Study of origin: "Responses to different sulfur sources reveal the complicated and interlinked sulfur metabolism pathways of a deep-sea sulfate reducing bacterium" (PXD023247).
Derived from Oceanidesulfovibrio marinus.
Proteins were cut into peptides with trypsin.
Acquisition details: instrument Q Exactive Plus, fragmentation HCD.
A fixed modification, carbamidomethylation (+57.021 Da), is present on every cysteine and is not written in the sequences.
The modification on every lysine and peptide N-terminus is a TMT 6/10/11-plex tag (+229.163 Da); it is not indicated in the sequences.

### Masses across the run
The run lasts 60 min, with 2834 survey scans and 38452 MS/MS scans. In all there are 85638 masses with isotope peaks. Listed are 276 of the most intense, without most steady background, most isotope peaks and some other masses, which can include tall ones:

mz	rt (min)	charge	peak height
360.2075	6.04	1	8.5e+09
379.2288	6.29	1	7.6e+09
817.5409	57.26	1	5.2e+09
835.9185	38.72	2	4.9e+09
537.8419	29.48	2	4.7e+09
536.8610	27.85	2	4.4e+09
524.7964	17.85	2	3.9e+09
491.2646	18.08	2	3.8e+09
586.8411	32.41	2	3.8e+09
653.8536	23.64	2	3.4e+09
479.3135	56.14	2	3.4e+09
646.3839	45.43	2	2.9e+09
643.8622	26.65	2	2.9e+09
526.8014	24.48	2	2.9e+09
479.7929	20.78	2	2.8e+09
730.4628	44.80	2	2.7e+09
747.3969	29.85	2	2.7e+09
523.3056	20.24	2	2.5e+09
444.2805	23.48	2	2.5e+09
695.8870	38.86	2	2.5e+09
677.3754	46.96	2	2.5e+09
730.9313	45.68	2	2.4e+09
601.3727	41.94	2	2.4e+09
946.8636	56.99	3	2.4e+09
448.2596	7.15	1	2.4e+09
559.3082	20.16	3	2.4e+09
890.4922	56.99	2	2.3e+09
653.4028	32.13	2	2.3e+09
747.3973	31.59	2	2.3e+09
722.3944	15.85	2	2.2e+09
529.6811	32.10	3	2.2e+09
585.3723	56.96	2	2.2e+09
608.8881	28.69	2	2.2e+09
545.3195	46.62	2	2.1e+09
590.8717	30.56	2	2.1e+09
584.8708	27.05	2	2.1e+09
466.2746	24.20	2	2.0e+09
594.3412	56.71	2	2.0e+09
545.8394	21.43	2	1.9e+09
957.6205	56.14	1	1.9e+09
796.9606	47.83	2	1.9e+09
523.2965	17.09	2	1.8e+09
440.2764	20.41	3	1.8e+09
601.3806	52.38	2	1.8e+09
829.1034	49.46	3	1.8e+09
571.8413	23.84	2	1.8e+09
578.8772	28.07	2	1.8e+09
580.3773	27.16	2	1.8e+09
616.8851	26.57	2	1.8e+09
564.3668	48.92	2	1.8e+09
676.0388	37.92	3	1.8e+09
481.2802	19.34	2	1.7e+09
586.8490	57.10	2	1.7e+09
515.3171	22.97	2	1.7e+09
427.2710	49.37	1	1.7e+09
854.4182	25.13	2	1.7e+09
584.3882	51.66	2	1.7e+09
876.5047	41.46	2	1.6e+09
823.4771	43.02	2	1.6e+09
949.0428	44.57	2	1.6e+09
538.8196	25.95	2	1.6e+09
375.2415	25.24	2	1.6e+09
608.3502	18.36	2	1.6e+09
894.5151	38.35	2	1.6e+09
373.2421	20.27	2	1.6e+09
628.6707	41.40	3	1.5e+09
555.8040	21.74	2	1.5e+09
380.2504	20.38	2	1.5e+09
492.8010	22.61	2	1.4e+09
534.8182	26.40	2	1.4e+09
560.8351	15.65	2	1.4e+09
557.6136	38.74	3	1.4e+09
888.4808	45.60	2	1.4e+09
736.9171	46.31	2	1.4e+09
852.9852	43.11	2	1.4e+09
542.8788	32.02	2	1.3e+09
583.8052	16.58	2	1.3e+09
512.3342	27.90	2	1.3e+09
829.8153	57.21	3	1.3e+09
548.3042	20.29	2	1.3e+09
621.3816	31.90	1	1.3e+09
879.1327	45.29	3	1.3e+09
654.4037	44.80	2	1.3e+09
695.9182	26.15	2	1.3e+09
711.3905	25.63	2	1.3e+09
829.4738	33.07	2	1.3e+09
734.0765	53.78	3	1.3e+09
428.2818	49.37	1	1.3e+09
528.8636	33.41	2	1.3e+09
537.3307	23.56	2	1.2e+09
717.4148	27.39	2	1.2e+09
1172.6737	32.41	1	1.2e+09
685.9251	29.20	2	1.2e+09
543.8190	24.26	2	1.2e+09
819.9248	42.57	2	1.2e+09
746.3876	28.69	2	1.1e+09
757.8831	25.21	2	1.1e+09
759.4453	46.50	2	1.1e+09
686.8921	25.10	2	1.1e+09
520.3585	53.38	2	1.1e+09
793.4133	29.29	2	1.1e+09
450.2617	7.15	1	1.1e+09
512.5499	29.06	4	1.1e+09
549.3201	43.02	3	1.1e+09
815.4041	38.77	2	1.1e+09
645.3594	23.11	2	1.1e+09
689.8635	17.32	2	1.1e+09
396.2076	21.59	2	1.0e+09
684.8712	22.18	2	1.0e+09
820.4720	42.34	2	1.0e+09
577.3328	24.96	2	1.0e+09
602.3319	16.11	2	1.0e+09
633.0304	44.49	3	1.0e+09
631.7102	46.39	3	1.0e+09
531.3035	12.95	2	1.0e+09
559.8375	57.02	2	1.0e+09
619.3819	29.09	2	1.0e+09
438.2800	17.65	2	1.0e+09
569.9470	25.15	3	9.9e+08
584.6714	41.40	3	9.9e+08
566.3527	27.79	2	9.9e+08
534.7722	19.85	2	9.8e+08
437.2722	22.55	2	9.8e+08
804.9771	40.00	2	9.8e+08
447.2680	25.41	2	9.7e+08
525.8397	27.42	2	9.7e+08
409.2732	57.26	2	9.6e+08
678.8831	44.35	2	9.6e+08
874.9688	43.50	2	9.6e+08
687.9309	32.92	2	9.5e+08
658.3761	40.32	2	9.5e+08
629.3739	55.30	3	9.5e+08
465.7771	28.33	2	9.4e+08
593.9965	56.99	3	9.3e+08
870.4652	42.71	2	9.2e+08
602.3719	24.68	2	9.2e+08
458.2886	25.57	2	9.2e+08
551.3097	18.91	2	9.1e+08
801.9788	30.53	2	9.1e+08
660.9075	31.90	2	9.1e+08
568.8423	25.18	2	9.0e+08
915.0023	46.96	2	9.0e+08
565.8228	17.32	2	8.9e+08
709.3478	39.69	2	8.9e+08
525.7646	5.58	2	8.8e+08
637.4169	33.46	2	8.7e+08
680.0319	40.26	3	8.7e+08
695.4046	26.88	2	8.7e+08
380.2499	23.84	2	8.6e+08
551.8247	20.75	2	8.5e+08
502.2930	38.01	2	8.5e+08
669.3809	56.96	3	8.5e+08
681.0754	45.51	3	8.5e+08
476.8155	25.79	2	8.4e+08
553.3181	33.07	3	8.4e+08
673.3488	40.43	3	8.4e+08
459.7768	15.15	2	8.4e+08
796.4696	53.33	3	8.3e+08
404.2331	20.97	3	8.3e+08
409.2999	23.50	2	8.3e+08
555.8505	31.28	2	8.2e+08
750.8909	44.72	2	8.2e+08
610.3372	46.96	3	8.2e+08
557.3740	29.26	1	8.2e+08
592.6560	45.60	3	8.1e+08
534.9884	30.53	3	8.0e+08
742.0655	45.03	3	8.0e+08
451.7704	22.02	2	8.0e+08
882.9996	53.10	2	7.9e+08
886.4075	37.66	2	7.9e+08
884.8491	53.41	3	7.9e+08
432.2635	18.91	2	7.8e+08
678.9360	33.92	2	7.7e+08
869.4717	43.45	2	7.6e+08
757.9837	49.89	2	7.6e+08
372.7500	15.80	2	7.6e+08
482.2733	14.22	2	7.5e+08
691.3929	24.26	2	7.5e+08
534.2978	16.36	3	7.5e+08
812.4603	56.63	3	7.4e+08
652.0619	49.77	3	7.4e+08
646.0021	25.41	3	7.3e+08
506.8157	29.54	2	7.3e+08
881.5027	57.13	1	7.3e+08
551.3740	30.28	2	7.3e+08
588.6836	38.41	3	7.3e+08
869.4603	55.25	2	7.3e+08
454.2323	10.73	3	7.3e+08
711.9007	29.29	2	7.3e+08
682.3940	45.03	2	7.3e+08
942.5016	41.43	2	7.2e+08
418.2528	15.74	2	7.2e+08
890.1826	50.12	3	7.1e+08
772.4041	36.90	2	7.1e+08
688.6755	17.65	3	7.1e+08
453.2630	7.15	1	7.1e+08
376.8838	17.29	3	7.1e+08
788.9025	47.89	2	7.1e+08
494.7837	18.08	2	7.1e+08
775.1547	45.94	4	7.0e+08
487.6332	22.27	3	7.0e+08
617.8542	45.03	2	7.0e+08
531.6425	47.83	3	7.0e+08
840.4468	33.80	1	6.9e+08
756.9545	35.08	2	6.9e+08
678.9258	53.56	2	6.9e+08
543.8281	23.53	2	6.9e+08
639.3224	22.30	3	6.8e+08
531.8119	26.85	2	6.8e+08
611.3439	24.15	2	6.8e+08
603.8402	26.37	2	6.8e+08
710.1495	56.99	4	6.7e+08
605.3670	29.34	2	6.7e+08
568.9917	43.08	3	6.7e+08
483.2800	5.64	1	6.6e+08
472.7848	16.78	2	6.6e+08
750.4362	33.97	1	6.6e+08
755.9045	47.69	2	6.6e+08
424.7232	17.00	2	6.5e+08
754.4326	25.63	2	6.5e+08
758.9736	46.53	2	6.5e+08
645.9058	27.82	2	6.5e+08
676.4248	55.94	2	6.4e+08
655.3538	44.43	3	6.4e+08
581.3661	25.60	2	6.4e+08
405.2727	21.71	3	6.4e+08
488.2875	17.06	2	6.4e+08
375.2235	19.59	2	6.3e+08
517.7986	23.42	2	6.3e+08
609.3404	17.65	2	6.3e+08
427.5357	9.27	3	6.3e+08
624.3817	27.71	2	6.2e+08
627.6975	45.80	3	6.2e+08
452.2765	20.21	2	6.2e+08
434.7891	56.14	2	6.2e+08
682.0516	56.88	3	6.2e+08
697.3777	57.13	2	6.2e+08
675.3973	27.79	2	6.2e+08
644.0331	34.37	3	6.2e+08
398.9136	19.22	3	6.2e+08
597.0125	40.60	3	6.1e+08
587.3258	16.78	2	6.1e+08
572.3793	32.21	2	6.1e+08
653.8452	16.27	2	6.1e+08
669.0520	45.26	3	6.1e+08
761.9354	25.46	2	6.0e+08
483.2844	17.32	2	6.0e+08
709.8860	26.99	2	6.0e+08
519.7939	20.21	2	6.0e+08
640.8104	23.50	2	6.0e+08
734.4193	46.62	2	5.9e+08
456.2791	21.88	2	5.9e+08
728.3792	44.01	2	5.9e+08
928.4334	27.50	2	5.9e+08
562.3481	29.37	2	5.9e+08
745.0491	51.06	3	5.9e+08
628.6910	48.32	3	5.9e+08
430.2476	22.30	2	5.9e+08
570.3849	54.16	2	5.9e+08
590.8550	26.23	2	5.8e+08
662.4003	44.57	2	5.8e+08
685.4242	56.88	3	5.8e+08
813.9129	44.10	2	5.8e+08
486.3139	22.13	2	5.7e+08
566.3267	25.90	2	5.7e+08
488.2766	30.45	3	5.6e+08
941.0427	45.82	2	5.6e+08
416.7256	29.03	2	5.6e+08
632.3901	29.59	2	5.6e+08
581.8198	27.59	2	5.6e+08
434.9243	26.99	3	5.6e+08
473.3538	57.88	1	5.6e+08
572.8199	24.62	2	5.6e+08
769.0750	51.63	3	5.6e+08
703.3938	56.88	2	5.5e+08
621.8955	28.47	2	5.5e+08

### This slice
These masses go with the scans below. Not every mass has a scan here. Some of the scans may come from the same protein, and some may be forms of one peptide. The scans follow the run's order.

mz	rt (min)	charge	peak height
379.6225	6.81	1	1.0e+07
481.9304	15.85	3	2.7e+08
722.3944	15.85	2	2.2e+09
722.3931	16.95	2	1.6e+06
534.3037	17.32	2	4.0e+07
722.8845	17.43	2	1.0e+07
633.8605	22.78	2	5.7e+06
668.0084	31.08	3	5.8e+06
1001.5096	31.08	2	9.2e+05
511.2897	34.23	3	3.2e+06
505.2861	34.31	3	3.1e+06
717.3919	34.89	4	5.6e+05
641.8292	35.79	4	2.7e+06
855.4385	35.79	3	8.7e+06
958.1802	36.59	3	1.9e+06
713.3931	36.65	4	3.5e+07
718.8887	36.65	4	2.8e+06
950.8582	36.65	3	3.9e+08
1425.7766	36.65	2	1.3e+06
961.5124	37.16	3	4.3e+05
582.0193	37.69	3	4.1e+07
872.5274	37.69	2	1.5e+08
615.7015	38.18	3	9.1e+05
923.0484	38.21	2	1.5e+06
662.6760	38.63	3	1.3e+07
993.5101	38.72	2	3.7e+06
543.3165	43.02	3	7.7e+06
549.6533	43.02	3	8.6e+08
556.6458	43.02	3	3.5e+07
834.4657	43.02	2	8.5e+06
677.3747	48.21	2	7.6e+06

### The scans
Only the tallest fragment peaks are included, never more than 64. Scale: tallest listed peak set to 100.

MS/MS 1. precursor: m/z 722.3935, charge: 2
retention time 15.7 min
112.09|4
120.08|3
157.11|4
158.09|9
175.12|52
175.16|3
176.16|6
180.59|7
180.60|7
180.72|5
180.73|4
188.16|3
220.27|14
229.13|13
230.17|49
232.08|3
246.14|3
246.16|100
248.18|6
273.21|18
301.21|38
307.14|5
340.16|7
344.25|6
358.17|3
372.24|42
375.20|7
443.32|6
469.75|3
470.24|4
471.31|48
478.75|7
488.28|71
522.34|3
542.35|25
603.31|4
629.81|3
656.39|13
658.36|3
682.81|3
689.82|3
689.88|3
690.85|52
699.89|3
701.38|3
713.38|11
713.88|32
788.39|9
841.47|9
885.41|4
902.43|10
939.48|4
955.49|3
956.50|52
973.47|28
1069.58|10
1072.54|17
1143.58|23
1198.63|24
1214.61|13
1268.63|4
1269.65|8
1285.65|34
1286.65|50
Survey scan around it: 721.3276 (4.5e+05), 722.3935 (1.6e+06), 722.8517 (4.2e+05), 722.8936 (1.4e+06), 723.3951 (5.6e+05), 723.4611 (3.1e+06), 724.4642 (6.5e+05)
Ion assignments:
| m/z | ion |
|---|---|
| 175.12 | y1 |
| 246.16 | y2 |
| 375.20 | y3 |
| 488.28 | y4 |
| 603.31 | y5 |
| 788.39 | y7 |
| 902.43 | y8 |
| 973.47 | y9 |
| 1072.54 | y10 |
| 1143.58 | y11 |
| 301.21 | b1 |
| 372.24 | b2 |
| 471.31 | b3 |
| 542.35 | b4 |
| 656.39 | b5 |
| 841.47 | b7 |
| 956.50 | b8 |
| 1069.58 | b9 |
| 1198.63 | b10 |
| 1269.65 | b11 |
| 157.11 | y1-H2O |
| 158.09 | y1-NH3 |
| 229.13 | y2-NH3 |
| 358.17 | y3-NH3 |
| 885.41 | y8-NH3 |
| 939.48 | b8-NH3 |
| 273.21 | a1 |
| 344.25 | a2 |
| 443.32 | a3 |
| 713.38 | prec-H2O++ |
| 713.88 | prec-NH3++ |
| 112.09 | R-NH3 immonium |
| 230.17 | whole tag |
Peptide call: AAVANGQDIEAR 99%

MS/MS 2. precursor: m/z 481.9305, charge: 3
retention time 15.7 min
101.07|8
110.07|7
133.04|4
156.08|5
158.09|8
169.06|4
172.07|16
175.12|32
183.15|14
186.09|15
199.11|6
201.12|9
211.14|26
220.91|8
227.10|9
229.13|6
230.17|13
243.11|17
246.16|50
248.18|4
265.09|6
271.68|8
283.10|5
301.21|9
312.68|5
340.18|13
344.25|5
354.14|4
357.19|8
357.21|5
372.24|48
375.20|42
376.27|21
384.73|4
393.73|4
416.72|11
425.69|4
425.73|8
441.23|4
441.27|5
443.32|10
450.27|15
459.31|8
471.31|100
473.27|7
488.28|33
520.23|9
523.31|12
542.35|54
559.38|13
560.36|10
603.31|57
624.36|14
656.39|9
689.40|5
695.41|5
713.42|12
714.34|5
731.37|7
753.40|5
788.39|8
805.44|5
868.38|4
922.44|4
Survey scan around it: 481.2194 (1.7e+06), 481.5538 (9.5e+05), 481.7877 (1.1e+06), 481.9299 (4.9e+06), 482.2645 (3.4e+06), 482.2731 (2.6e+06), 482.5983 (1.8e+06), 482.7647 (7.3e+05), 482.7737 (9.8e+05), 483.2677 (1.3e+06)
The same neutral mass as scan 1, in a different charge state and at about the same time. Shared peaks include scan 1's b4, b5, y1, y2, y3, y4, y5 and y7.
Ion assignments:
| m/z | ion |
|---|---|
| 175.12 | y1 |
| 246.16 | y2 |
| 375.20 | y3 |
| 488.28 | y4 |
| 603.31 | y5 |
| 731.37 | y6 |
| 788.39 | y7 |
| 301.21 | b1 |
| 372.24 | b2 |
| 471.31 | b3 |
| 542.35 | b4 |
| 656.39 | b5 |
| 713.42 | b6 |
| 158.09 | y1-NH3 |
| 229.13 | y2-NH3 |
| 357.19 | y3-H2O |
| 714.34 | y6-NH3 |
| 695.41 | b6-H2O |
| 344.25 | a2 |
| 443.32 | a3 |
| 172.07 | internal NG |
| 186.09 | internal AN |
| 243.11 | internal ANG |
| 101.07 | Q immonium |
| 230.17 | whole tag |
Peptide call: AAVANGQDIEAR 99%

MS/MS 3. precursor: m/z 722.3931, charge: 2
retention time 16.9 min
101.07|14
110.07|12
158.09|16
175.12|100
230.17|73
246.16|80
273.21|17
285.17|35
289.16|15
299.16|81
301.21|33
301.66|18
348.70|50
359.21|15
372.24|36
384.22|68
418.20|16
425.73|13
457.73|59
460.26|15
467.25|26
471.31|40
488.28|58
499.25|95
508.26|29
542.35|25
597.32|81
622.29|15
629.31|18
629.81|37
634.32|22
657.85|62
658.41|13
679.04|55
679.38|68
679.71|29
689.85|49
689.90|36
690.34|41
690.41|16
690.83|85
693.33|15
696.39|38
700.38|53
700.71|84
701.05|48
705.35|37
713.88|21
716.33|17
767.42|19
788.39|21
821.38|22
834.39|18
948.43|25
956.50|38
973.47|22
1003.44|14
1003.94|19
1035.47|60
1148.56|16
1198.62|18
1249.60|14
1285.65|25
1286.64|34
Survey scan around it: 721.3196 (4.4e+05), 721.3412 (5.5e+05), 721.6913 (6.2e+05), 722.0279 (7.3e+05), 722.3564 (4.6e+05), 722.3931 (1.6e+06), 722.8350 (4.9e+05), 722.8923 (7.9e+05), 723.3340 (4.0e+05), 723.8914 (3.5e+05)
Same precursor as scan 1. Recurring here: that scan's b4, b8, b10, y1, y2, y4, y7 and y9.
Ion assignments:
| m/z | ion |
|---|---|
| 175.12 | y1 |
| 246.16 | y2 |
| 488.28 | y4 |
| 788.39 | y7 |
| 973.47 | y9 |
| 301.21 | b1 |
| 372.24 | b2 |
| 471.31 | b3 |
| 542.35 | b4 |
| 956.50 | b8 |
| 1198.62 | b10 |
| 158.09 | y1-NH3 |
| 696.39 | b6-NH3 |
| 273.21 | a1 |
| 713.88 | prec-NH3++ |
| 101.07 | Q immonium |
| 230.17 | whole tag |
Peptide call: AAVANGQDIEAR 99%

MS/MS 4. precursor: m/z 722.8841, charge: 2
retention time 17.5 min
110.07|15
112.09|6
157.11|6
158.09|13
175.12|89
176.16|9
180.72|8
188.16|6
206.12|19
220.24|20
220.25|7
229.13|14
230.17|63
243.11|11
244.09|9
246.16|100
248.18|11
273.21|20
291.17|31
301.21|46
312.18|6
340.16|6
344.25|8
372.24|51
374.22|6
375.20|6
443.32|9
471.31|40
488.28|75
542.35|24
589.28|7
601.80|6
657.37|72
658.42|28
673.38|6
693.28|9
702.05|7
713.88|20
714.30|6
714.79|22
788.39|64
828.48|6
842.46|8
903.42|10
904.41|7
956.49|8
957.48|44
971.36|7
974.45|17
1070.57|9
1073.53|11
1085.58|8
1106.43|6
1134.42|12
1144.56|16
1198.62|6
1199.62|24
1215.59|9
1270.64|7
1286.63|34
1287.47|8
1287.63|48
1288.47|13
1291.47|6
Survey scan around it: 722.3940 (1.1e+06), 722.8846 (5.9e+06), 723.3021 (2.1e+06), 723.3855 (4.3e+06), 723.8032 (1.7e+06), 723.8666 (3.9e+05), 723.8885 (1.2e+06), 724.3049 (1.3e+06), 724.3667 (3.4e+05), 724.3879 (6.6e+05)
Compared with scan 1, the neutral mass is about 0.98 Da heavier. The peaks in common include scan 1's b2, b3, b4, y1, y2, y3, y4 and y7. Moved by the same mass: scan 1's b5 to 657.37, b7 to 842.46, b8 to 957.48, b9 to 1070.57, b10 to 1199.62.
Ion assignments:
| m/z | ion |
|---|---|
| 175.12 | y1 |
| 246.16 | y2 |
| 375.20 | y3 |
| 488.28 | y4 |
| 788.39 | y7 |
| 903.42 | y8 |
| 974.45 | y9 |
| 1073.53 | y10 |
| 1144.56 | y11 |
| 301.21 | b1 |
| 372.24 | b2 |
| 471.31 | b3 |
| 542.35 | b4 |
| 657.37 | b5 |
| 842.46 | b7 |
| 957.48 | b8 |
| 1070.57 | b9 |
| 1199.62 | b10 |
| 1270.64 | b11 |
| 157.11 | y1-H2O |
| 158.09 | y1-NH3 |
| 229.13 | y2-NH3 |
| 273.21 | a1 |
| 344.25 | a2 |
| 443.32 | a3 |
| 713.88 | prec-H2O++ |
| 244.09 | internal QD |
| 112.09 | R-NH3 immonium |
| 230.17 | whole tag |
Peptide call: AAVAN[Deamidated]GQDIEAR 99%

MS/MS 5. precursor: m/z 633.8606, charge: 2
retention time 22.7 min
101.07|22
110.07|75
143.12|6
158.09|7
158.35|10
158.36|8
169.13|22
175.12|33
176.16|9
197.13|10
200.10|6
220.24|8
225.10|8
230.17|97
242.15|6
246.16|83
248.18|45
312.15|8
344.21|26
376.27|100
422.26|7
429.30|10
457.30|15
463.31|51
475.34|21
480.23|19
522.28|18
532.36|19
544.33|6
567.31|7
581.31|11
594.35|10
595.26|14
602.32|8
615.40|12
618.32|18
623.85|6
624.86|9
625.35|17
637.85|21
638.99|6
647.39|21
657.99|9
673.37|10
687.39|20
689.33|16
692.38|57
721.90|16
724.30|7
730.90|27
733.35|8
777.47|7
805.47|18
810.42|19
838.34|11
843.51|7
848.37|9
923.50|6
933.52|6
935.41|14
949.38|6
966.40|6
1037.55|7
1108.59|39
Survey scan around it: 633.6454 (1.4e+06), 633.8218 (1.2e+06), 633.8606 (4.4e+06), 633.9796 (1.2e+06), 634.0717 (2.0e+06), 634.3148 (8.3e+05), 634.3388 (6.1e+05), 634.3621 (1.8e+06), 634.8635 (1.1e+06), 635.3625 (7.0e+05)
Ion assignments:
| m/z | ion |
|---|---|
| 376.27 | y1 |
| 463.31 | y2 |
| 594.35 | y3 |
| 810.42 | y5 |
| 923.50 | y6 |
| 344.21 | b1 |
| 457.30 | b2 |
| 544.33 | b3 |
| 673.37 | b4 |
| 429.30 | a2 |
| 624.86 | prec-H2O++ |
| 625.35 | prec-NH3++ |
| 230.17 | whole tag |
Peptide call: NISEMSK 99%

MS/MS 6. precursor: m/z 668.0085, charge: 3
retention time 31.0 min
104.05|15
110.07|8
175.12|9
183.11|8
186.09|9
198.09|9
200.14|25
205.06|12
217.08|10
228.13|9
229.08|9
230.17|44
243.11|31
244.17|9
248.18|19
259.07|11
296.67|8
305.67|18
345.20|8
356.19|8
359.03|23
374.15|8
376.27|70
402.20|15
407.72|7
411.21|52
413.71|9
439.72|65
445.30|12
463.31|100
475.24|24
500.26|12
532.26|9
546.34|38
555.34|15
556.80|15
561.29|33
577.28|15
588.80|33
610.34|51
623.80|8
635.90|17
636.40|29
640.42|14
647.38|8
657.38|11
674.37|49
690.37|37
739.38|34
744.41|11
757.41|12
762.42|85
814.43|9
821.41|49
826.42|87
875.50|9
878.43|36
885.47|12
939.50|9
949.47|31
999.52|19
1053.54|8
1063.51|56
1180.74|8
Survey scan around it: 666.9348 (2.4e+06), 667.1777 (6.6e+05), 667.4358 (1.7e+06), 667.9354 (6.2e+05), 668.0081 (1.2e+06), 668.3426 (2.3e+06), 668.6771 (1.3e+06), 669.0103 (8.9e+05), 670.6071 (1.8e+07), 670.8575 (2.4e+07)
Ion assignments:
| m/z | ion |
|---|---|
| 376.27 | y1 |
| 463.31 | y2 |
| 610.34 | y3 |
| 305.67 | y3++ |
| 739.38 | y4 |
| 826.42 | y5 |
| 413.71 | y5++ |
| 939.50 | y6 |
| 1053.54 | y7 |
| 577.28 | b3 |
| 690.37 | b4 |
| 821.41 | b5 |
| 878.43 | b6 |
| 949.47 | b7 |
| 1063.51 | b8 |
| 445.30 | y2-H2O |
| 546.34 | y3-CH4SO |
| 296.67 | y3-H2O++ |
| 762.42 | y5-CH4SO |
| 875.50 | y6-CH4SO |
| 757.41 | b5-CH4SO |
| 814.43 | b6-CH4SO |
| 885.47 | b7-CH4SO |
| 999.52 | b8-CH4SO |
| 186.09 | internal AN |
| 200.14 | internal NI-CO |
| 217.08 | internal SE |
| 228.13 | internal NI |
| 243.11 | internal GAN |
| 374.15 | internal MGAN |
| 104.05 | M immonium |
| 230.17 | whole tag |
Peptide call: M[Oxidation]AEIMGANISEM[Oxidation]SK 85%; MAEIM[Oxidation]GANISEM[Oxidation]SK 15%
The fragments leave the site open.

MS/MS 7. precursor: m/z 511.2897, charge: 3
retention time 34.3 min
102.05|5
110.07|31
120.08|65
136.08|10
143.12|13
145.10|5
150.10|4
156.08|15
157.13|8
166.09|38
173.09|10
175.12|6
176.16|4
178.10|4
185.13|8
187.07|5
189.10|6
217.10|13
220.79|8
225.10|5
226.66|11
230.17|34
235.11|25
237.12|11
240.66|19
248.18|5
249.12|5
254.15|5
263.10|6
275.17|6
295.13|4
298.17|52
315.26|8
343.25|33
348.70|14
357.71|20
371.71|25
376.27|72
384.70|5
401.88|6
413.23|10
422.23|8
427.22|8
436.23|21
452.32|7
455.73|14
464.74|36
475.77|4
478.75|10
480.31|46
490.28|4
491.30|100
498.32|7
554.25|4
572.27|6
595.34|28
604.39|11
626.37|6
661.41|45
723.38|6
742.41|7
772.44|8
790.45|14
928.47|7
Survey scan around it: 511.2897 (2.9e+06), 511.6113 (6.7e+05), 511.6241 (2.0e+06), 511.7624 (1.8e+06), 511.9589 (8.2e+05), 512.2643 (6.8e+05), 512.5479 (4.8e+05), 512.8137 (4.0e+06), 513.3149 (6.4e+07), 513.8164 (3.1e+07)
Ion assignments:
| m/z | ion |
|---|---|
| 376.27 | y1 |
| 491.30 | y2 |
| 604.39 | y3 |
| 661.41 | y4 |
| 790.45 | y5 |
| 343.25 | b1 |
| 480.31 | b2 |
| 240.66 | b2++ |
| 595.34 | b3 |
| 298.17 | b3++ |
| 742.41 | b4 |
| 371.71 | b4++ |
| 436.23 | b5++ |
| 928.47 | b6 |
| 464.74 | b6++ |
| 772.44 | y5-H2O |
| 427.22 | b5-H2O++ |
| 455.73 | b6-H2O++ |
| 315.26 | a1 |
| 452.32 | a2 |
| 187.07 | internal EG |
| 235.11 | internal DF-CO |
| 263.10 | internal DF |
| 102.05 | E immonium |
| 110.07 | H immonium |
| 120.08 | F immonium |
| 230.17 | whole tag |
Peptide call: IHDFEGIDK 99%

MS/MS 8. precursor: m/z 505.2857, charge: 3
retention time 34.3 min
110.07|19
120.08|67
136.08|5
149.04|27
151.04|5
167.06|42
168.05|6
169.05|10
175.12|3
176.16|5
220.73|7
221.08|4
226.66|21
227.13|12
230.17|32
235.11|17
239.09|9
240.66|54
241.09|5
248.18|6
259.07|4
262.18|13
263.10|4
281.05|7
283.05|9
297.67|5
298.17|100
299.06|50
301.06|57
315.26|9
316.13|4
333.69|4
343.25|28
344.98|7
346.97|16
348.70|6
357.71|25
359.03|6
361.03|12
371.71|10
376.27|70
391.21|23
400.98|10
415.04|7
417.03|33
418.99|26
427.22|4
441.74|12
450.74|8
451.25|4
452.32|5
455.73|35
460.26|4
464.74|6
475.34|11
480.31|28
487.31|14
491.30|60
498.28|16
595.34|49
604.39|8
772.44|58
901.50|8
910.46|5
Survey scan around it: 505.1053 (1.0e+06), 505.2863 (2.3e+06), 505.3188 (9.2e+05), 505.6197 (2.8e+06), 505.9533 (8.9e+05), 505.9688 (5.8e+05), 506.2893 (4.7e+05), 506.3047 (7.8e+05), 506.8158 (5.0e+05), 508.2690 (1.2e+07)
Relative to scan 7, the neutral mass is about 18.01 Da lighter. Shared peaks include scan 7's b2, b2++, b3, b3++, b4++, y1, y2 and y3. Moved by the same mass, divided by the ion's charge: scan 7's b5++ to 427.22, b6 to 910.46, b6++ to 455.73, y5 to 772.44.
Ion assignments:
| m/z | ion |
|---|---|
| 376.27 | y1 |
| 491.30 | y2 |
| 604.39 | y3 |
| 772.44 | y5 |
| 460.26 | y6++ |
| 391.21 | y8+++ |
| 343.25 | b1 |
| 480.31 | b2 |
| 240.66 | b2++ |
| 595.34 | b3 |
| 298.17 | b3++ |
| 371.71 | b4++ |
| 427.22 | b5++ |
| 910.46 | b6 |
| 455.73 | b6++ |
| 901.50 | y6-H2O |
| 451.25 | y6-H2O++ |
| 315.26 | a1 |
| 452.32 | a2 |
| 235.11 | internal DF-CO |
| 263.10 | internal DF |
| 316.13 | internal FE[Dehydrated]G |
| 110.07 | H immonium |
| 120.08 | F immonium |
| 230.17 | whole tag |
Peptide call: IHDFE[Dehydrated]GIDK 90%

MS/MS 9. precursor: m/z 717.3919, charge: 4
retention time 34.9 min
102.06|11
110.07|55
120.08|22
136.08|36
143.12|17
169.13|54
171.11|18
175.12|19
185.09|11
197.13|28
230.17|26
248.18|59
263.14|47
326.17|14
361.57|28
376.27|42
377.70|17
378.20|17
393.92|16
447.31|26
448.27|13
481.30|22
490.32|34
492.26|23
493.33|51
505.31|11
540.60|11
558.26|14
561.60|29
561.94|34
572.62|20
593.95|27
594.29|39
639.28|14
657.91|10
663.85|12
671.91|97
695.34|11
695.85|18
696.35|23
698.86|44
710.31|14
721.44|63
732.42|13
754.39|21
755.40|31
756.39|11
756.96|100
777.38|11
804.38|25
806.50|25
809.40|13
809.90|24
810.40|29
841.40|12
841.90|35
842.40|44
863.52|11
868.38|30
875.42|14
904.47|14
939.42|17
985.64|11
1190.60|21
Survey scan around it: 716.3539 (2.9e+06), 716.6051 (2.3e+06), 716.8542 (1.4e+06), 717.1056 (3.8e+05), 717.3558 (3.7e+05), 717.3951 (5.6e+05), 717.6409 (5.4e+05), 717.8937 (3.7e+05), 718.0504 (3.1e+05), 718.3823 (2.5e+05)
Ion assignments:
| m/z | ion |
|---|---|
| 175.12 | y1 |
| 639.28 | y5 |
| 710.31 | y6 |
| 868.38 | y8 |
| 939.42 | y9 |
| 985.64 | b5 |
| 493.33 | b5++ |
| 671.91 | b8++ |
| 721.44 | b9++ |
| 756.96 | b10++ |
| 806.50 | b11++ |
| 863.52 | b12++ |
| 804.38 | y8-CH4SO |
| 875.42 | y9-CH4SO |
| 102.06 | E immonium |
| 136.08 | Y immonium |
| 230.17 | whole tag |
Peptide call: STKPLPPYVAVNTTAGTASEM[Oxidation]TR 99%

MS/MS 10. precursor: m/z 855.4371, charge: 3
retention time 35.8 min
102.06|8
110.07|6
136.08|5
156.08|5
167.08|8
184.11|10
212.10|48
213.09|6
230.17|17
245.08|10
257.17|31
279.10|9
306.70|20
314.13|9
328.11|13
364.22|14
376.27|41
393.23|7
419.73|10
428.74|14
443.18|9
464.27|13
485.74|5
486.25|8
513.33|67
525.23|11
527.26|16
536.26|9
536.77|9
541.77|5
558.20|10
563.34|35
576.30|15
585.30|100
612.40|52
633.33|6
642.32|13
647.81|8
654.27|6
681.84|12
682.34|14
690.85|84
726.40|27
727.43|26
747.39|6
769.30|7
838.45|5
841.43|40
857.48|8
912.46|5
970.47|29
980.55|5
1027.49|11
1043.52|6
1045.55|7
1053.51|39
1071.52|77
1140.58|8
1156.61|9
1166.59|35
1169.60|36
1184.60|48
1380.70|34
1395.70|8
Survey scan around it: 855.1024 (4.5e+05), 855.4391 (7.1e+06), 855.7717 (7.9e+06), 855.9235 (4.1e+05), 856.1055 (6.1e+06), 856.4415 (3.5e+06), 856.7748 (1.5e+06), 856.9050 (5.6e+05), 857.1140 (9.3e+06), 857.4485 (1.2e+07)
Ion assignments:
| m/z | ion |
|---|---|
| 376.27 | y1 |
| 513.33 | y2 |
| 257.17 | y2++ |
| 612.40 | y3 |
| 306.70 | y3++ |
| 727.43 | y4 |
| 364.22 | y4++ |
| 428.74 | y5++ |
| 486.25 | y6++ |
| 1169.60 | y8 |
| 585.30 | y8++ |
| 642.32 | y9++ |
| 1380.70 | y10 |
| 690.85 | y10++ |
| 747.39 | y11++ |
| 393.23 | b1 |
| 464.27 | b2 |
| 563.34 | b3 |
| 726.40 | b4 |
| 841.43 | b5 |
| 970.47 | b6 |
| 1071.52 | b7 |
| 1184.60 | b8 |
| 1395.70 | b10 |
| 838.45 | y5-H2O |
| 419.73 | y5-H2O++ |
| 576.30 | y8-H2O++ |
| 681.84 | y10-H2O++ |
| 682.34 | y10-NH3++ |
| 1053.51 | b7-H2O |
| 1166.59 | b8-H2O |
| 1043.52 | a7 |
| 1156.61 | a8 |
| 184.11 | internal PN-CO |
| 212.10 | internal PN |
| 245.08 | internal DE |
| 279.10 | internal YD |
| 314.13 | internal PTD |
| 443.18 | internal PTDE |
| 525.23 | internal PNPTD |
| 558.20 | internal PTDEN[Deamidated] |
| 654.27 | internal PNPTDE |
| 102.06 | E immonium |
| 110.07 | H immonium |
| 136.08 | Y immonium |
| 230.17 | whole tag |
Peptide call: YAVYDETIPNPTDEN[Deamidated]VHK 99%

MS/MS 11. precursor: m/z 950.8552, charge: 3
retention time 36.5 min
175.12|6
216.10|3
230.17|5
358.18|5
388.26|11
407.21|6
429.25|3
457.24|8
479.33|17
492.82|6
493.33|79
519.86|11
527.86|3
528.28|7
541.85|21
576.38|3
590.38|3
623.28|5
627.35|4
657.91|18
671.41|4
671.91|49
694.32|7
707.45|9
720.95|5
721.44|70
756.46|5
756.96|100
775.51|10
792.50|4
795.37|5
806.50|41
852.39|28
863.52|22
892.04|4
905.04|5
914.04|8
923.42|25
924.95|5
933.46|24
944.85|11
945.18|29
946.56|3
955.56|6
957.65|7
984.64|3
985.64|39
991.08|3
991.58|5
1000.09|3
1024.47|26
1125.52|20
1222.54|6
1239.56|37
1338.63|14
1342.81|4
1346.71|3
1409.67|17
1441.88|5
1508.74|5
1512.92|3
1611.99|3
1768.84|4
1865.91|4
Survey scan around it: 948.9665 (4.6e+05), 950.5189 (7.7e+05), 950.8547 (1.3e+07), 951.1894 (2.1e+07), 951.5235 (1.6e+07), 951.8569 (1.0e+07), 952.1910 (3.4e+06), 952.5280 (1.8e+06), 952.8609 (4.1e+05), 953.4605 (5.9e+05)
Compared with scan 9, this peptide measures about 15.99 Da lighter. Shared peaks include scan 9's b5, b5++, b8++, b9++, b10++, b11++, b12++ and y1. Moved by the same mass: that scan's y5 to 623.28, y6 to 694.32, y8 to 852.39, y9 to 923.42.
Ion assignments:
| m/z | ion |
|---|---|
| 175.12 | y1 |
| 407.21 | y3 |
| 623.28 | y5 |
| 694.32 | y6 |
| 795.37 | y7 |
| 852.39 | y8 |
| 923.42 | y9 |
| 1024.47 | y10 |
| 1125.52 | y11 |
| 1239.56 | y12 |
| 1338.63 | y13 |
| 1409.67 | y14 |
| 1508.74 | y15 |
| 1768.84 | y17 |
| 1865.91 | y18 |
| 933.46 | y18++ |
| 775.51 | b3 |
| 388.26 | b3++ |
| 985.64 | b5 |
| 493.33 | b5++ |
| 541.85 | b6++ |
| 590.38 | b7++ |
| 1342.81 | b8 |
| 671.91 | b8++ |
| 1441.88 | b9 |
| 721.44 | b9++ |
| 1512.92 | b10 |
| 756.96 | b10++ |
| 1611.99 | b11 |
| 806.50 | b11++ |
| 863.52 | b12++ |
| 914.04 | b13++ |
| 1000.09 | b15++ |
| 1222.54 | y12-NH3 |
| 924.95 | y18-NH3++ |
| 905.04 | b13-H2O++ |
| 955.56 | b14-H2O++ |
| 991.08 | b15-H2O++ |
| 957.65 | a5 |
| 944.85 | prec-H2O+++ |
| 945.18 | prec-NH3+++ |
| 216.10 | internal NT |
| 358.18 | internal PPY |
| 457.24 | internal PPYV |
| 528.28 | internal PPYVA |
| 627.35 | internal PPYVAV |
| 230.17 | whole tag |
| 991.58 | b15-H2O++ 13C |
Peptide call: STKPLPPYVAVNTTAGTASEMTR 99%

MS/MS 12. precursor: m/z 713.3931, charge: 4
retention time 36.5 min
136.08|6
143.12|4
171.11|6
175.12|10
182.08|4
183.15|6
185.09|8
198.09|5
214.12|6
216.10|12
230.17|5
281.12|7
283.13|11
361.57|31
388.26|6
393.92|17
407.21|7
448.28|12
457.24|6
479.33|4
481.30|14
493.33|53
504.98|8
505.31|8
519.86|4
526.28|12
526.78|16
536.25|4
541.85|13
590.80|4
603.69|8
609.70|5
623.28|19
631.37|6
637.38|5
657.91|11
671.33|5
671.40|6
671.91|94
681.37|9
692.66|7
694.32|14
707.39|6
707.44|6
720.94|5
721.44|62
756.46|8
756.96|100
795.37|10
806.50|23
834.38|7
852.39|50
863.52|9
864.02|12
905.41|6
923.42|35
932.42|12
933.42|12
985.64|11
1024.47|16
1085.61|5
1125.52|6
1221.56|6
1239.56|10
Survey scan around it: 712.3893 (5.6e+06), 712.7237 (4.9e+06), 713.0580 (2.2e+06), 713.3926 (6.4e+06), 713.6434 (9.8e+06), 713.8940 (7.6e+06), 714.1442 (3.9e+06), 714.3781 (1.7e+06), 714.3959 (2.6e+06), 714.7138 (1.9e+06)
The same neutral mass as scan 11, at another charge and at about the same time. Recurring here: scan 11's y5, y6, y7, y8, y9, y10, y11 and y12.
Ion assignments:
| m/z | ion |
|---|---|
| 175.12 | y1 |
| 407.21 | y3 |
| 536.25 | y4 |
| 623.28 | y5 |
| 694.32 | y6 |
| 795.37 | y7 |
| 852.39 | y8 |
| 923.42 | y9 |
| 1024.47 | y10 |
| 1125.52 | y11 |
| 1239.56 | y12 |
| 388.26 | b3++ |
| 985.64 | b5 |
| 493.33 | b5++ |
| 541.85 | b6++ |
| 671.91 | b8++ |
| 721.44 | b9++ |
| 756.96 | b10++ |
| 806.50 | b11++ |
| 863.52 | b12++ |
| 834.38 | y8-H2O |
| 905.41 | y9-H2O |
| 1221.56 | y12-H2O |
| 143.12 | internal VA-CO |
| 171.11 | internal VA |
| 198.09 | internal NT-H2O |
| 214.12 | internal VN |
| 216.10 | internal NT |
| 457.24 | internal PPYV |
| 136.08 | Y immonium |
| 230.17 | whole tag |
| 864.02 | b12++ 13C |
Peptide call: STKPLPPYVAVNTTAGTASEMTR 99%

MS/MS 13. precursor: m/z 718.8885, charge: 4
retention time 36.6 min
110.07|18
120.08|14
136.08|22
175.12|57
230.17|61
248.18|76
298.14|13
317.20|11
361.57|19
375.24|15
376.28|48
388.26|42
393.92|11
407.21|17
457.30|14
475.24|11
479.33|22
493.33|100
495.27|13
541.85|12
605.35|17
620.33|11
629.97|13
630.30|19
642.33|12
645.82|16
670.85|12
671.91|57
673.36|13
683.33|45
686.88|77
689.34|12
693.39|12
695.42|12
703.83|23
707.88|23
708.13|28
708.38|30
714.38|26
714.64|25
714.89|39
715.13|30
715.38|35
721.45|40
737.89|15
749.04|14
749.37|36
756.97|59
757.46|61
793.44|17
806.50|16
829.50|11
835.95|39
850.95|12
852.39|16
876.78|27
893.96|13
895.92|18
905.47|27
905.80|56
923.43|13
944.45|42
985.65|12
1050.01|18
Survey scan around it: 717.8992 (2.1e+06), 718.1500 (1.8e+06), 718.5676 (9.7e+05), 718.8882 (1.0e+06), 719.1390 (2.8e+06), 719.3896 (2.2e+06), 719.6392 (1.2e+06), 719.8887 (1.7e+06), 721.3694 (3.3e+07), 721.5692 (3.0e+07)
Ion assignments: none made
Peptide call: unidentified

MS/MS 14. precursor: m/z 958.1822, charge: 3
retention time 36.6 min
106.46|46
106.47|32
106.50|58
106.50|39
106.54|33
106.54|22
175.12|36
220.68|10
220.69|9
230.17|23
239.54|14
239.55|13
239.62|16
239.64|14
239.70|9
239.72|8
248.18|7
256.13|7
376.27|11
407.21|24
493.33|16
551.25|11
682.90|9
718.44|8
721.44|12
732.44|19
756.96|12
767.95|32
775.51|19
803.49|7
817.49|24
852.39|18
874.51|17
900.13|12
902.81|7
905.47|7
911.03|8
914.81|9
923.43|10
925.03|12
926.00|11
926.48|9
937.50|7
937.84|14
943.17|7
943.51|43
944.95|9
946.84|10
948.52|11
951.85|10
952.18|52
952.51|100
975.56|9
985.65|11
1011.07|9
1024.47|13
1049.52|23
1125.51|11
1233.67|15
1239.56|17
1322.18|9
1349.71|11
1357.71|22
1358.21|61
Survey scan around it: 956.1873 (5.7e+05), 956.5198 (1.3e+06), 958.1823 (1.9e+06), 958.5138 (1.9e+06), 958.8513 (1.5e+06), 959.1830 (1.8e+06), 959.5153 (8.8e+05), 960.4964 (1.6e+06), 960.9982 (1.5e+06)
Ion assignments: none made
Peptide call: no reliable match

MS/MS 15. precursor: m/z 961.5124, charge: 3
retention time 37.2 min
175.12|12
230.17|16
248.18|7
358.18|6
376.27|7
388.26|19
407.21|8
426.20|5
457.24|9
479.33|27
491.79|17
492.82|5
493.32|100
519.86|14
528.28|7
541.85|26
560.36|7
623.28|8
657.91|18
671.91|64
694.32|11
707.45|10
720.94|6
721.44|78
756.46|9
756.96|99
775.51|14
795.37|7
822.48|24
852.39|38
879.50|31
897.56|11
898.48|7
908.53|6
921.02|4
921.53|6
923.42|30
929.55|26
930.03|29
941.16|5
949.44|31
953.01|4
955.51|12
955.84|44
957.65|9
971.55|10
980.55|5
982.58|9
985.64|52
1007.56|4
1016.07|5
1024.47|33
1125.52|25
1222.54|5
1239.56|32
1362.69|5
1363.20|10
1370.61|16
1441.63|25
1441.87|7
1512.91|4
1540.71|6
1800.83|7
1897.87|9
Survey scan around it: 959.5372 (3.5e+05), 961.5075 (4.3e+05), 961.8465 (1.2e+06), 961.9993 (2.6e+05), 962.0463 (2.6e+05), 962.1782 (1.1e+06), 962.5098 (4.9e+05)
Ion assignments: none made
Peptide call: no confident match

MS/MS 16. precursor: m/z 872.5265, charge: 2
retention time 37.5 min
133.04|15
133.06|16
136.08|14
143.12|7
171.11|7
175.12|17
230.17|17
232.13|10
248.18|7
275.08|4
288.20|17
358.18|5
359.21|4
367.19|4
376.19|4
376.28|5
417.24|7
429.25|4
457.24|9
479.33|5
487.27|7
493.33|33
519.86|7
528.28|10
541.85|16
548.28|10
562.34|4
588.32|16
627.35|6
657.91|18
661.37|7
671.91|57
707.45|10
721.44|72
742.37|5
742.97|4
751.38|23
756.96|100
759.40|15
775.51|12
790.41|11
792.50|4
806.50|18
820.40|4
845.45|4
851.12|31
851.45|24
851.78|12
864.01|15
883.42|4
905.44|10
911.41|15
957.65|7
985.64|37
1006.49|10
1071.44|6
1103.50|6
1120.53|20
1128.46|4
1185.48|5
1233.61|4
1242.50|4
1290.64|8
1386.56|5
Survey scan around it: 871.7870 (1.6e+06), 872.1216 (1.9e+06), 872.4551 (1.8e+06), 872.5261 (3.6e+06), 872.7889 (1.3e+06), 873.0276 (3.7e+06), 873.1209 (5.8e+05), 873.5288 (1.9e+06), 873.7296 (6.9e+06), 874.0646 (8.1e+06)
Relative to scan 12, this peptide measures about 1106.50 Da lighter. The peaks in common include that scan's b5, b6++, b8++, b9++, b10++ and b11++. Moved by the same mass: scan 12's y12 to 133.06 (y1 here).
Ion assignments:
| m/z | ion |
|---|---|
| 133.06 | y1 |
| 232.13 | y2 |
| 759.40 | y7 |
| 775.51 | b3 |
| 985.64 | b5 |
| 541.85 | b6++ |
| 671.91 | b8++ |
| 721.44 | b9++ |
| 756.96 | b10++ |
| 806.50 | b11++ |
| 742.37 | y7-NH3 |
| 957.65 | a5 |
| 864.01 | prec-NH3++ |
| 143.12 | internal VA-CO |
| 171.11 | internal VA |
| 358.18 | internal PPY |
| 457.24 | internal PPYV |
| 528.28 | internal PPYVA |
| 627.35 | internal PPYVAV |
| 136.08 | Y immonium |
| 230.17 | whole tag |
Peptide call: STKPLPPYVAVN 99%

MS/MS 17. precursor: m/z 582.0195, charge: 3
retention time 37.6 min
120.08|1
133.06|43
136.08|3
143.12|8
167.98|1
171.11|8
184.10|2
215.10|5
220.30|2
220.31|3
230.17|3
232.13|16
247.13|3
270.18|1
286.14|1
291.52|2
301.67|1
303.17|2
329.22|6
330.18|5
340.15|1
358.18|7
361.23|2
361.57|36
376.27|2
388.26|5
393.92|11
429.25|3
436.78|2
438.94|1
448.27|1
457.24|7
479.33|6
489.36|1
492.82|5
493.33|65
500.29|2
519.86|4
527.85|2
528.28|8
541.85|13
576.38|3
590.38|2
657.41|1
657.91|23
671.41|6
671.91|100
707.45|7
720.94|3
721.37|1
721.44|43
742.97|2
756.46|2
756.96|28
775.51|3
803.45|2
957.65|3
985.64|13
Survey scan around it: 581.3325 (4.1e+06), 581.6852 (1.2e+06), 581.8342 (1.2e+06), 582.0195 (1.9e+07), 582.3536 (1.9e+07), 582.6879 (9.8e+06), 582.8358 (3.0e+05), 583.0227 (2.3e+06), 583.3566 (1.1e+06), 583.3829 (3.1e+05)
The same neutral mass as scan 16, in a different charge state and at about the same time. The peaks in common include scan 16's b3, b5, b6++, b8++, b9++, b10++, y1 and y2.
Ion assignments:
| m/z | ion |
|---|---|
| 133.06 | y1 |
| 232.13 | y2 |
| 303.17 | y3 |
| 775.51 | b3 |
| 388.26 | b3++ |
| 436.78 | b4++ |
| 985.64 | b5 |
| 493.33 | b5++ |
| 541.85 | b6++ |
| 590.38 | b7++ |
| 671.91 | b8++ |
| 721.44 | b9++ |
| 756.96 | b10++ |
| 215.10 | y2-NH3 |
| 286.14 | y3-NH3 |
| 957.65 | a5 |
| 143.12 | internal VA-CO |
| 171.11 | internal VA |
| 270.18 | internal VAV |
| 358.18 | internal PPY |
| 457.24 | internal PPYV |
| 528.28 | internal PPYVA |
| 136.08 | Y immonium |
| 230.17 | whole tag |
Peptide call: STKPLPPYVAVN 99%

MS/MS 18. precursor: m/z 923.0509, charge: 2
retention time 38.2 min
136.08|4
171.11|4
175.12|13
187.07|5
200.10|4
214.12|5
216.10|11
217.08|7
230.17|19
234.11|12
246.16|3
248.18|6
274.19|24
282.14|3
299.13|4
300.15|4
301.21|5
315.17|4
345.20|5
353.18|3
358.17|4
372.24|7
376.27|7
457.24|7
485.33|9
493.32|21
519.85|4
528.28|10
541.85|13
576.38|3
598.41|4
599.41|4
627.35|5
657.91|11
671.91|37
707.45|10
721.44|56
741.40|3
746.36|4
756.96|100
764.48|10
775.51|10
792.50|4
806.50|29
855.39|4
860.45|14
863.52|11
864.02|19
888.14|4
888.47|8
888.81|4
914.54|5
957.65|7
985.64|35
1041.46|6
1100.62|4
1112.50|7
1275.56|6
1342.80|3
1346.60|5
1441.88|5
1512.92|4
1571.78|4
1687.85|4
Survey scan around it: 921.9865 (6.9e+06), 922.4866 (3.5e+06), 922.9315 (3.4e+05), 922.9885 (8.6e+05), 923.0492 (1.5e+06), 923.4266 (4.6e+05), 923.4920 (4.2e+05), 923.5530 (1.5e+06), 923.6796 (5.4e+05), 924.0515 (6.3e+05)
Against scan 16, the neutral mass is about 101.05 Da heavier. Shared peaks include scan 16's b3, b5, b6++, b8++, b9++, b10++ and b11++. Moved by the same mass: scan 16's y1 to 234.11 (y2 here), y7 to 860.45 (y8 here).
Ion assignments:
| m/z | ion |
|---|---|
| 234.11 | y2 |
| 860.45 | y8 |
| 775.51 | b3 |
| 985.64 | b5 |
| 541.85 | b6++ |
| 1342.80 | b8 |
| 671.91 | b8++ |
| 1441.88 | b9 |
| 721.44 | b9++ |
| 1512.92 | b10 |
| 756.96 | b10++ |
| 806.50 | b11++ |
| 863.52 | b12++ |
| 216.10 | y2-H2O |
| 217.08 | y2-NH3 |
| 315.17 | y3-H2O |
| 957.65 | a5 |
| 914.54 | prec-NH3++ |
| 171.11 | internal VA |
| 214.12 | internal VN |
| 358.17 | internal PPY |
| 457.24 | internal PPYV |
| 528.28 | internal PPYVA |
| 627.35 | internal PPYVAV |
| 136.08 | Y immonium |
| 230.17 | whole tag |
| 864.02 | b12++ 13C |
Peptide call: STKPLPPYVAVNT 99%

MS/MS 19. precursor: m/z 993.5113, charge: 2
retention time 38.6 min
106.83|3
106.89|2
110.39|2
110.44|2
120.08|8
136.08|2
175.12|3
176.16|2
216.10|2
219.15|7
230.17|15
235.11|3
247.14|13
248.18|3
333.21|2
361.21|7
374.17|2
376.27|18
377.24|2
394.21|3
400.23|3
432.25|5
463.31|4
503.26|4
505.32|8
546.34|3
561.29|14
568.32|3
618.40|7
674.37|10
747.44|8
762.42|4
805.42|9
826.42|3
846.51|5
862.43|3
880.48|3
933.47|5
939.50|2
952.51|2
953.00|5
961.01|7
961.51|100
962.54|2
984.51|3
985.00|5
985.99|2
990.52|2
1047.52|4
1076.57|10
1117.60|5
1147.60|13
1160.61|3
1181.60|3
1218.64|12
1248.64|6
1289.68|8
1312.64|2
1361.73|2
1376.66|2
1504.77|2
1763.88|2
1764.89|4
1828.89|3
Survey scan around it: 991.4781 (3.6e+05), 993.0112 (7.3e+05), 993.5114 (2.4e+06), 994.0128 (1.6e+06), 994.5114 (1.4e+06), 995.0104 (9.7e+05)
Relative to scan 6, this peptide measures about 16.00 Da lighter. Shared peaks include scan 6's y1, y2, y5 and y6. Moved by the same mass: that scan's b3 to 561.29, b4 to 674.37, b5 to 805.42, b6 to 862.43, b7 to 933.47.
Ion assignments:
| m/z | ion |
|---|---|
| 376.27 | y1 |
| 463.31 | y2 |
| 826.42 | y5 |
| 939.50 | y6 |
| 1181.60 | y9 |
| 1312.64 | y10 |
| 361.21 | b1 |
| 432.25 | b2 |
| 561.29 | b3 |
| 674.37 | b4 |
| 805.42 | b5 |
| 862.43 | b6 |
| 933.47 | b7 |
| 1047.52 | b8 |
| 1160.61 | b9 |
| 1376.66 | b11 |
| 546.34 | y3-CH4SO |
| 762.42 | y5-CH4SO |
| 1117.60 | y9-CH4SO |
| 1248.64 | y10-CH4SO |
| 1361.73 | y11-CH4SO |
| 333.21 | a1 |
| 961.51 | prec-CH4SO++ |
| 984.51 | prec-H2O++ |
| 985.00 | prec-NH3++ |
| 230.17 | whole tag |
Peptide call: MAEIMGANISEM[Oxidation]SK 99%

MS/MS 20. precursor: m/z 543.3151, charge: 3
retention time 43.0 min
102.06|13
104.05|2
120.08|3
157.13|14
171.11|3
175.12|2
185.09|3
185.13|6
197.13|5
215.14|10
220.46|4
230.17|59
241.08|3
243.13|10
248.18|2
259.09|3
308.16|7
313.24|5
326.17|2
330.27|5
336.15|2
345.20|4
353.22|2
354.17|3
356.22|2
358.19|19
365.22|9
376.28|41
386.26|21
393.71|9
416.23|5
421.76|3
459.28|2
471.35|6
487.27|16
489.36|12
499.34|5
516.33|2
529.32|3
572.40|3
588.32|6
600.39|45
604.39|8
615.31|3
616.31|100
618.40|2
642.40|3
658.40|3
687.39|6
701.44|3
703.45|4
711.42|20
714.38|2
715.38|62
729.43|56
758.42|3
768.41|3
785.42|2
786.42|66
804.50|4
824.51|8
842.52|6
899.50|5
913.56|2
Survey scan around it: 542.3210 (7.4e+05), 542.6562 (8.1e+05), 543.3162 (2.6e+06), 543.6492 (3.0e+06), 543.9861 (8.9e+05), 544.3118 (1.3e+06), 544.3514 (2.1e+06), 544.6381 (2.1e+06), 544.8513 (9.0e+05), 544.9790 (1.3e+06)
Ion assignments:
| m/z | ion |
|---|---|
| 376.28 | y1 |
| 489.36 | y2 |
| 600.39 | y3 |
| 729.43 | y4 |
| 365.22 | y4++ |
| 842.52 | y5 |
| 421.76 | y5++ |
| 913.56 | y6 |
| 345.20 | b1 |
| 416.23 | b2 |
| 487.27 | b3 |
| 616.31 | b4 |
| 715.38 | b5 |
| 786.42 | b6 |
| 899.50 | b7 |
| 471.35 | y2-H2O |
| 711.42 | y4-H2O |
| 356.22 | y4-H2O++ |
| 824.51 | y5-H2O |
| 768.41 | b6-H2O |
| 459.28 | a3 |
| 588.32 | a4 |
| 687.39 | a5 |
| 758.42 | a6 |
| 157.13 | internal AL-CO |
| 171.11 | internal VA |
| 185.13 | internal AL |
| 215.14 | internal LE-CO |
| 241.08 | internal EE[Dehydrated] |
| 243.13 | internal LE |
| 336.15 | internal LEE[Dehydrated]-H2O |
| 354.17 | internal LEE[Dehydrated] |
| 102.06 | E immonium |
| 230.17 | whole tag |
Peptide call: DAAEVALEE[Dehydrated]IK 65%; DAAEVALE[Dehydrated]EIK 25%
The fragments leave the site open.

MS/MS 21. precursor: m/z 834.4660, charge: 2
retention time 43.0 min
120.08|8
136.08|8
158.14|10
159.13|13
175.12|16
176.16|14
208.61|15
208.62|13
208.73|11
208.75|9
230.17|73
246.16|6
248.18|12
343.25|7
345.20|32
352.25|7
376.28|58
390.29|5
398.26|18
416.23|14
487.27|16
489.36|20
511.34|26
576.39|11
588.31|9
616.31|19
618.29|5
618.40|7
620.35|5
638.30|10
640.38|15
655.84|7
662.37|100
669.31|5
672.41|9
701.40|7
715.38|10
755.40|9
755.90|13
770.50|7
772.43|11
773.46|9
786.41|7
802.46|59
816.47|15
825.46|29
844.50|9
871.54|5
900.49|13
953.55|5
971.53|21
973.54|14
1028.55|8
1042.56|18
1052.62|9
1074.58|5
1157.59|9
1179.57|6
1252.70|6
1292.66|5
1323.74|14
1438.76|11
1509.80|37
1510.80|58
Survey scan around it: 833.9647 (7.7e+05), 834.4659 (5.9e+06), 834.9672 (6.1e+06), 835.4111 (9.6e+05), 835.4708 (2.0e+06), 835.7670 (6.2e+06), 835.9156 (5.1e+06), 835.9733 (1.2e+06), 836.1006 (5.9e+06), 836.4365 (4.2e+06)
Ion assignments:
| m/z | ion |
|---|---|
| 376.28 | y1 |
| 489.36 | y2 |
| 640.38 | y3 |
| 953.55 | y6 |
| 1052.62 | y7 |
| 1252.70 | y9 |
| 1323.74 | y10 |
| 662.37 | y10++ |
| 345.20 | b1 |
| 416.23 | b2 |
| 487.27 | b3 |
| 616.31 | b4 |
| 715.38 | b5 |
| 786.41 | b6 |
| 1028.55 | b8 |
| 1179.57 | b9 |
| 1292.66 | b10 |
| 825.46 | prec-H2O++ |
| 230.17 | whole tag |
Peptide call: DAAEVALEEIK and a sodium ion in place of a proton (+21.982 Da), position not fixed by the fragments 90%

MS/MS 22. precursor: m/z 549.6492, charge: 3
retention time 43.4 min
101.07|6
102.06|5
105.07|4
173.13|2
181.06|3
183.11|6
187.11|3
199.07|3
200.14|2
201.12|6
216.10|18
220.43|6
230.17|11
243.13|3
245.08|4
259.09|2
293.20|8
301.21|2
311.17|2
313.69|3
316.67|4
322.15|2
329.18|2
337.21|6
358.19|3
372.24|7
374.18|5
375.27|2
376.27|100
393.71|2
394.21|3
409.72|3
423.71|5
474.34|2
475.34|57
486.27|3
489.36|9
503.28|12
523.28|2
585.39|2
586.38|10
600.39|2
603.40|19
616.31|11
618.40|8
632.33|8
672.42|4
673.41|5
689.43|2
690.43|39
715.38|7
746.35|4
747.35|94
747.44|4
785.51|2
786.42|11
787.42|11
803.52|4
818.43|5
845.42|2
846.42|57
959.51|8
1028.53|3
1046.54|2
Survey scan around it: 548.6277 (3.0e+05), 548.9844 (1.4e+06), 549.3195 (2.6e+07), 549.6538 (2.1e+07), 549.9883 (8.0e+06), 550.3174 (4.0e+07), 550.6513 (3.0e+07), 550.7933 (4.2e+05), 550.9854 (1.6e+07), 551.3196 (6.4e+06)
Ion assignments:
| m/z | ion |
|---|---|
| 376.27 | y1 |
| 489.36 | y2 |
| 618.40 | y3 |
| 747.44 | y4 |
| 616.31 | b4 |
| 715.38 | b5 |
| 786.42 | b6 |
| 600.39 | y3-H2O |
| 102.06 | E immonium |
| 230.17 | whole tag |
| 787.42 | b6 13C |
Peptide call: DAAEVALEEIK picked at isotope +1 90%

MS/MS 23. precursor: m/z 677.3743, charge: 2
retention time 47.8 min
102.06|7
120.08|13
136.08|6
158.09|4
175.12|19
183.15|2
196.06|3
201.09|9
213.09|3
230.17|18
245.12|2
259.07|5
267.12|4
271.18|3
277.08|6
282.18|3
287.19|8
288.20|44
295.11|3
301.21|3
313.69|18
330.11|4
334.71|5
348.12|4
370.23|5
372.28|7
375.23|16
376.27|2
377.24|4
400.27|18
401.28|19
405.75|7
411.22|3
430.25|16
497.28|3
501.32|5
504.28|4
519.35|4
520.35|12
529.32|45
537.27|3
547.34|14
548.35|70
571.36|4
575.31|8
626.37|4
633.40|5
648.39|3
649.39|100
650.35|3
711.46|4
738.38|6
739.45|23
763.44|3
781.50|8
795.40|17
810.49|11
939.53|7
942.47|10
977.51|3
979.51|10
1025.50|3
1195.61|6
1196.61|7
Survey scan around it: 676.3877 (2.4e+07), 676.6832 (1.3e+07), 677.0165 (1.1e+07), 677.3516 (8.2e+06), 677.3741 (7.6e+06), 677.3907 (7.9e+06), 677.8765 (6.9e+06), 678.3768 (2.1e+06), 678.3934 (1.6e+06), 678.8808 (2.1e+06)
Ion assignments:
| m/z | ion |
|---|---|
| 175.12 | y1 |
| 375.23 | y3 |
| 977.51 | y8 |
| 377.24 | b1 |
| 537.27 | b2 |
| 650.35 | b3 |
| 763.44 | b4 |
| 979.51 | b6 |
| 158.09 | y1-NH3 |
| 245.12 | y2-NH3 |
| 120.08 | F immonium |
| 230.17 | whole tag |
Peptide call: FCIITDLSR 90%

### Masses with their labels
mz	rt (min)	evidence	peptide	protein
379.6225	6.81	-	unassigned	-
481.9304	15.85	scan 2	AAVANGQDIEAR	Iron-containing alcohol dehydrogenase (A0A6P1Z9T4)
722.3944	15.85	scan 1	AAVANGQDIEAR	Iron-containing alcohol dehydrogenase (A0A6P1Z9T4)
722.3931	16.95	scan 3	AAVANGQDIEAR	Iron-containing alcohol dehydrogenase (A0A6P1Z9T4)
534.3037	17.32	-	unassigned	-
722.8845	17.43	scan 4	AAVAN[Deamidated]GQDIEAR	Iron-containing alcohol dehydrogenase (A0A6P1Z9T4)
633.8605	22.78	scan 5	NISEMSK	Iron-containing alcohol dehydrogenase (A0A6P1Z9T4)
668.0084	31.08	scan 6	M[Oxidation]AEIMGANISEM[Oxidation]SK (site uncertain)	Iron-containing alcohol dehydrogenase (A0A6P1Z9T4)
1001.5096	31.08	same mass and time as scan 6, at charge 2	M[Oxidation]AEIMGANISEM[Oxidation]SK (site uncertain)	Iron-containing alcohol dehydrogenase (A0A6P1Z9T4)
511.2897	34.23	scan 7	IHDFEGIDK	Iron-containing alcohol dehydrogenase (A0A6P1Z9T4)
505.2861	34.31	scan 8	IHDFE[Dehydrated]GIDK	Iron-containing alcohol dehydrogenase (A0A6P1Z9T4)
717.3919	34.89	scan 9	STKPLPPYVAVNTTAGTASEM[Oxidation]TR	Iron-containing alcohol dehydrogenase (A0A6P1Z9T4)
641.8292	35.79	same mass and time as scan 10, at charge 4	YAVYDETIPNPTDEN[Deamidated]VHK	Iron-containing alcohol dehydrogenase (A0A6P1Z9T4)
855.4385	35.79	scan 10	YAVYDETIPNPTDEN[Deamidated]VHK	Iron-containing alcohol dehydrogenase (A0A6P1Z9T4)
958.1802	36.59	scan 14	unassigned	-
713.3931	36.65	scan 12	STKPLPPYVAVNTTAGTASEMTR	Iron-containing alcohol dehydrogenase (A0A6P1Z9T4)
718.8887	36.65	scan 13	unassigned	-
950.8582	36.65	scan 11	STKPLPPYVAVNTTAGTASEMTR	Iron-containing alcohol dehydrogenase (A0A6P1Z9T4)
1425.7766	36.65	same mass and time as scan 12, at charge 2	STKPLPPYVAVNTTAGTASEMTR	Iron-containing alcohol dehydrogenase (A0A6P1Z9T4)
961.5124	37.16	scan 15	unassigned	-
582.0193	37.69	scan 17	STKPLPPYVAVN	Iron-containing alcohol dehydrogenase (A0A6P1Z9T4)
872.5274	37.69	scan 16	STKPLPPYVAVN	Iron-containing alcohol dehydrogenase (A0A6P1Z9T4)
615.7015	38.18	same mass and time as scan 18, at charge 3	STKPLPPYVAVNT	Iron-containing alcohol dehydrogenase (A0A6P1Z9T4)
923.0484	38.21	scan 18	STKPLPPYVAVNT	Iron-containing alcohol dehydrogenase (A0A6P1Z9T4)
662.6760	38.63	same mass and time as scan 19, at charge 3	MAEIMGANISEM[Oxidation]SK	Iron-containing alcohol dehydrogenase (A0A6P1Z9T4)
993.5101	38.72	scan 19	MAEIMGANISEM[Oxidation]SK	Iron-containing alcohol dehydrogenase (A0A6P1Z9T4)
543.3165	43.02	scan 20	DAAEVALEE[Dehydrated]IK (site uncertain)	Iron-containing alcohol dehydrogenase (A0A6P1Z9T4)
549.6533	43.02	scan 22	DAAEVALEEIK picked at isotope +1	Iron-containing alcohol dehydrogenase (A0A6P1Z9T4)
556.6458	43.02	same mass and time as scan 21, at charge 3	DAAEVALEEIK, carrying a sodium ion in place of a proton (+21.982 Da) at an undetermined site	Iron-containing alcohol dehydrogenase (A0A6P1Z9T4)
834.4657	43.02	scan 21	DAAEVALEEIK and a sodium ion in place of a proton (+21.982 Da), position not fixed by the fragments	Iron-containing alcohol dehydrogenase (A0A6P1Z9T4)
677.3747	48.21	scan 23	FCIITDLSR	Iron-containing alcohol dehydrogenase (A0A6P1Z9T4)

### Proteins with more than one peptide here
- Scans 1, 2, 3, 4, 5, 6, 7, 8, 9, 10, 11, 12, 16, 17, 18, 19, 20, 21, 22 and 23: 10 peptides of Iron-containing alcohol dehydrogenase (DQK91_21595, A0A6P1Z9T4). These scans cover residues 66-83, 121-161, 233-244, 307-320 and 322-332 of its 393 residues.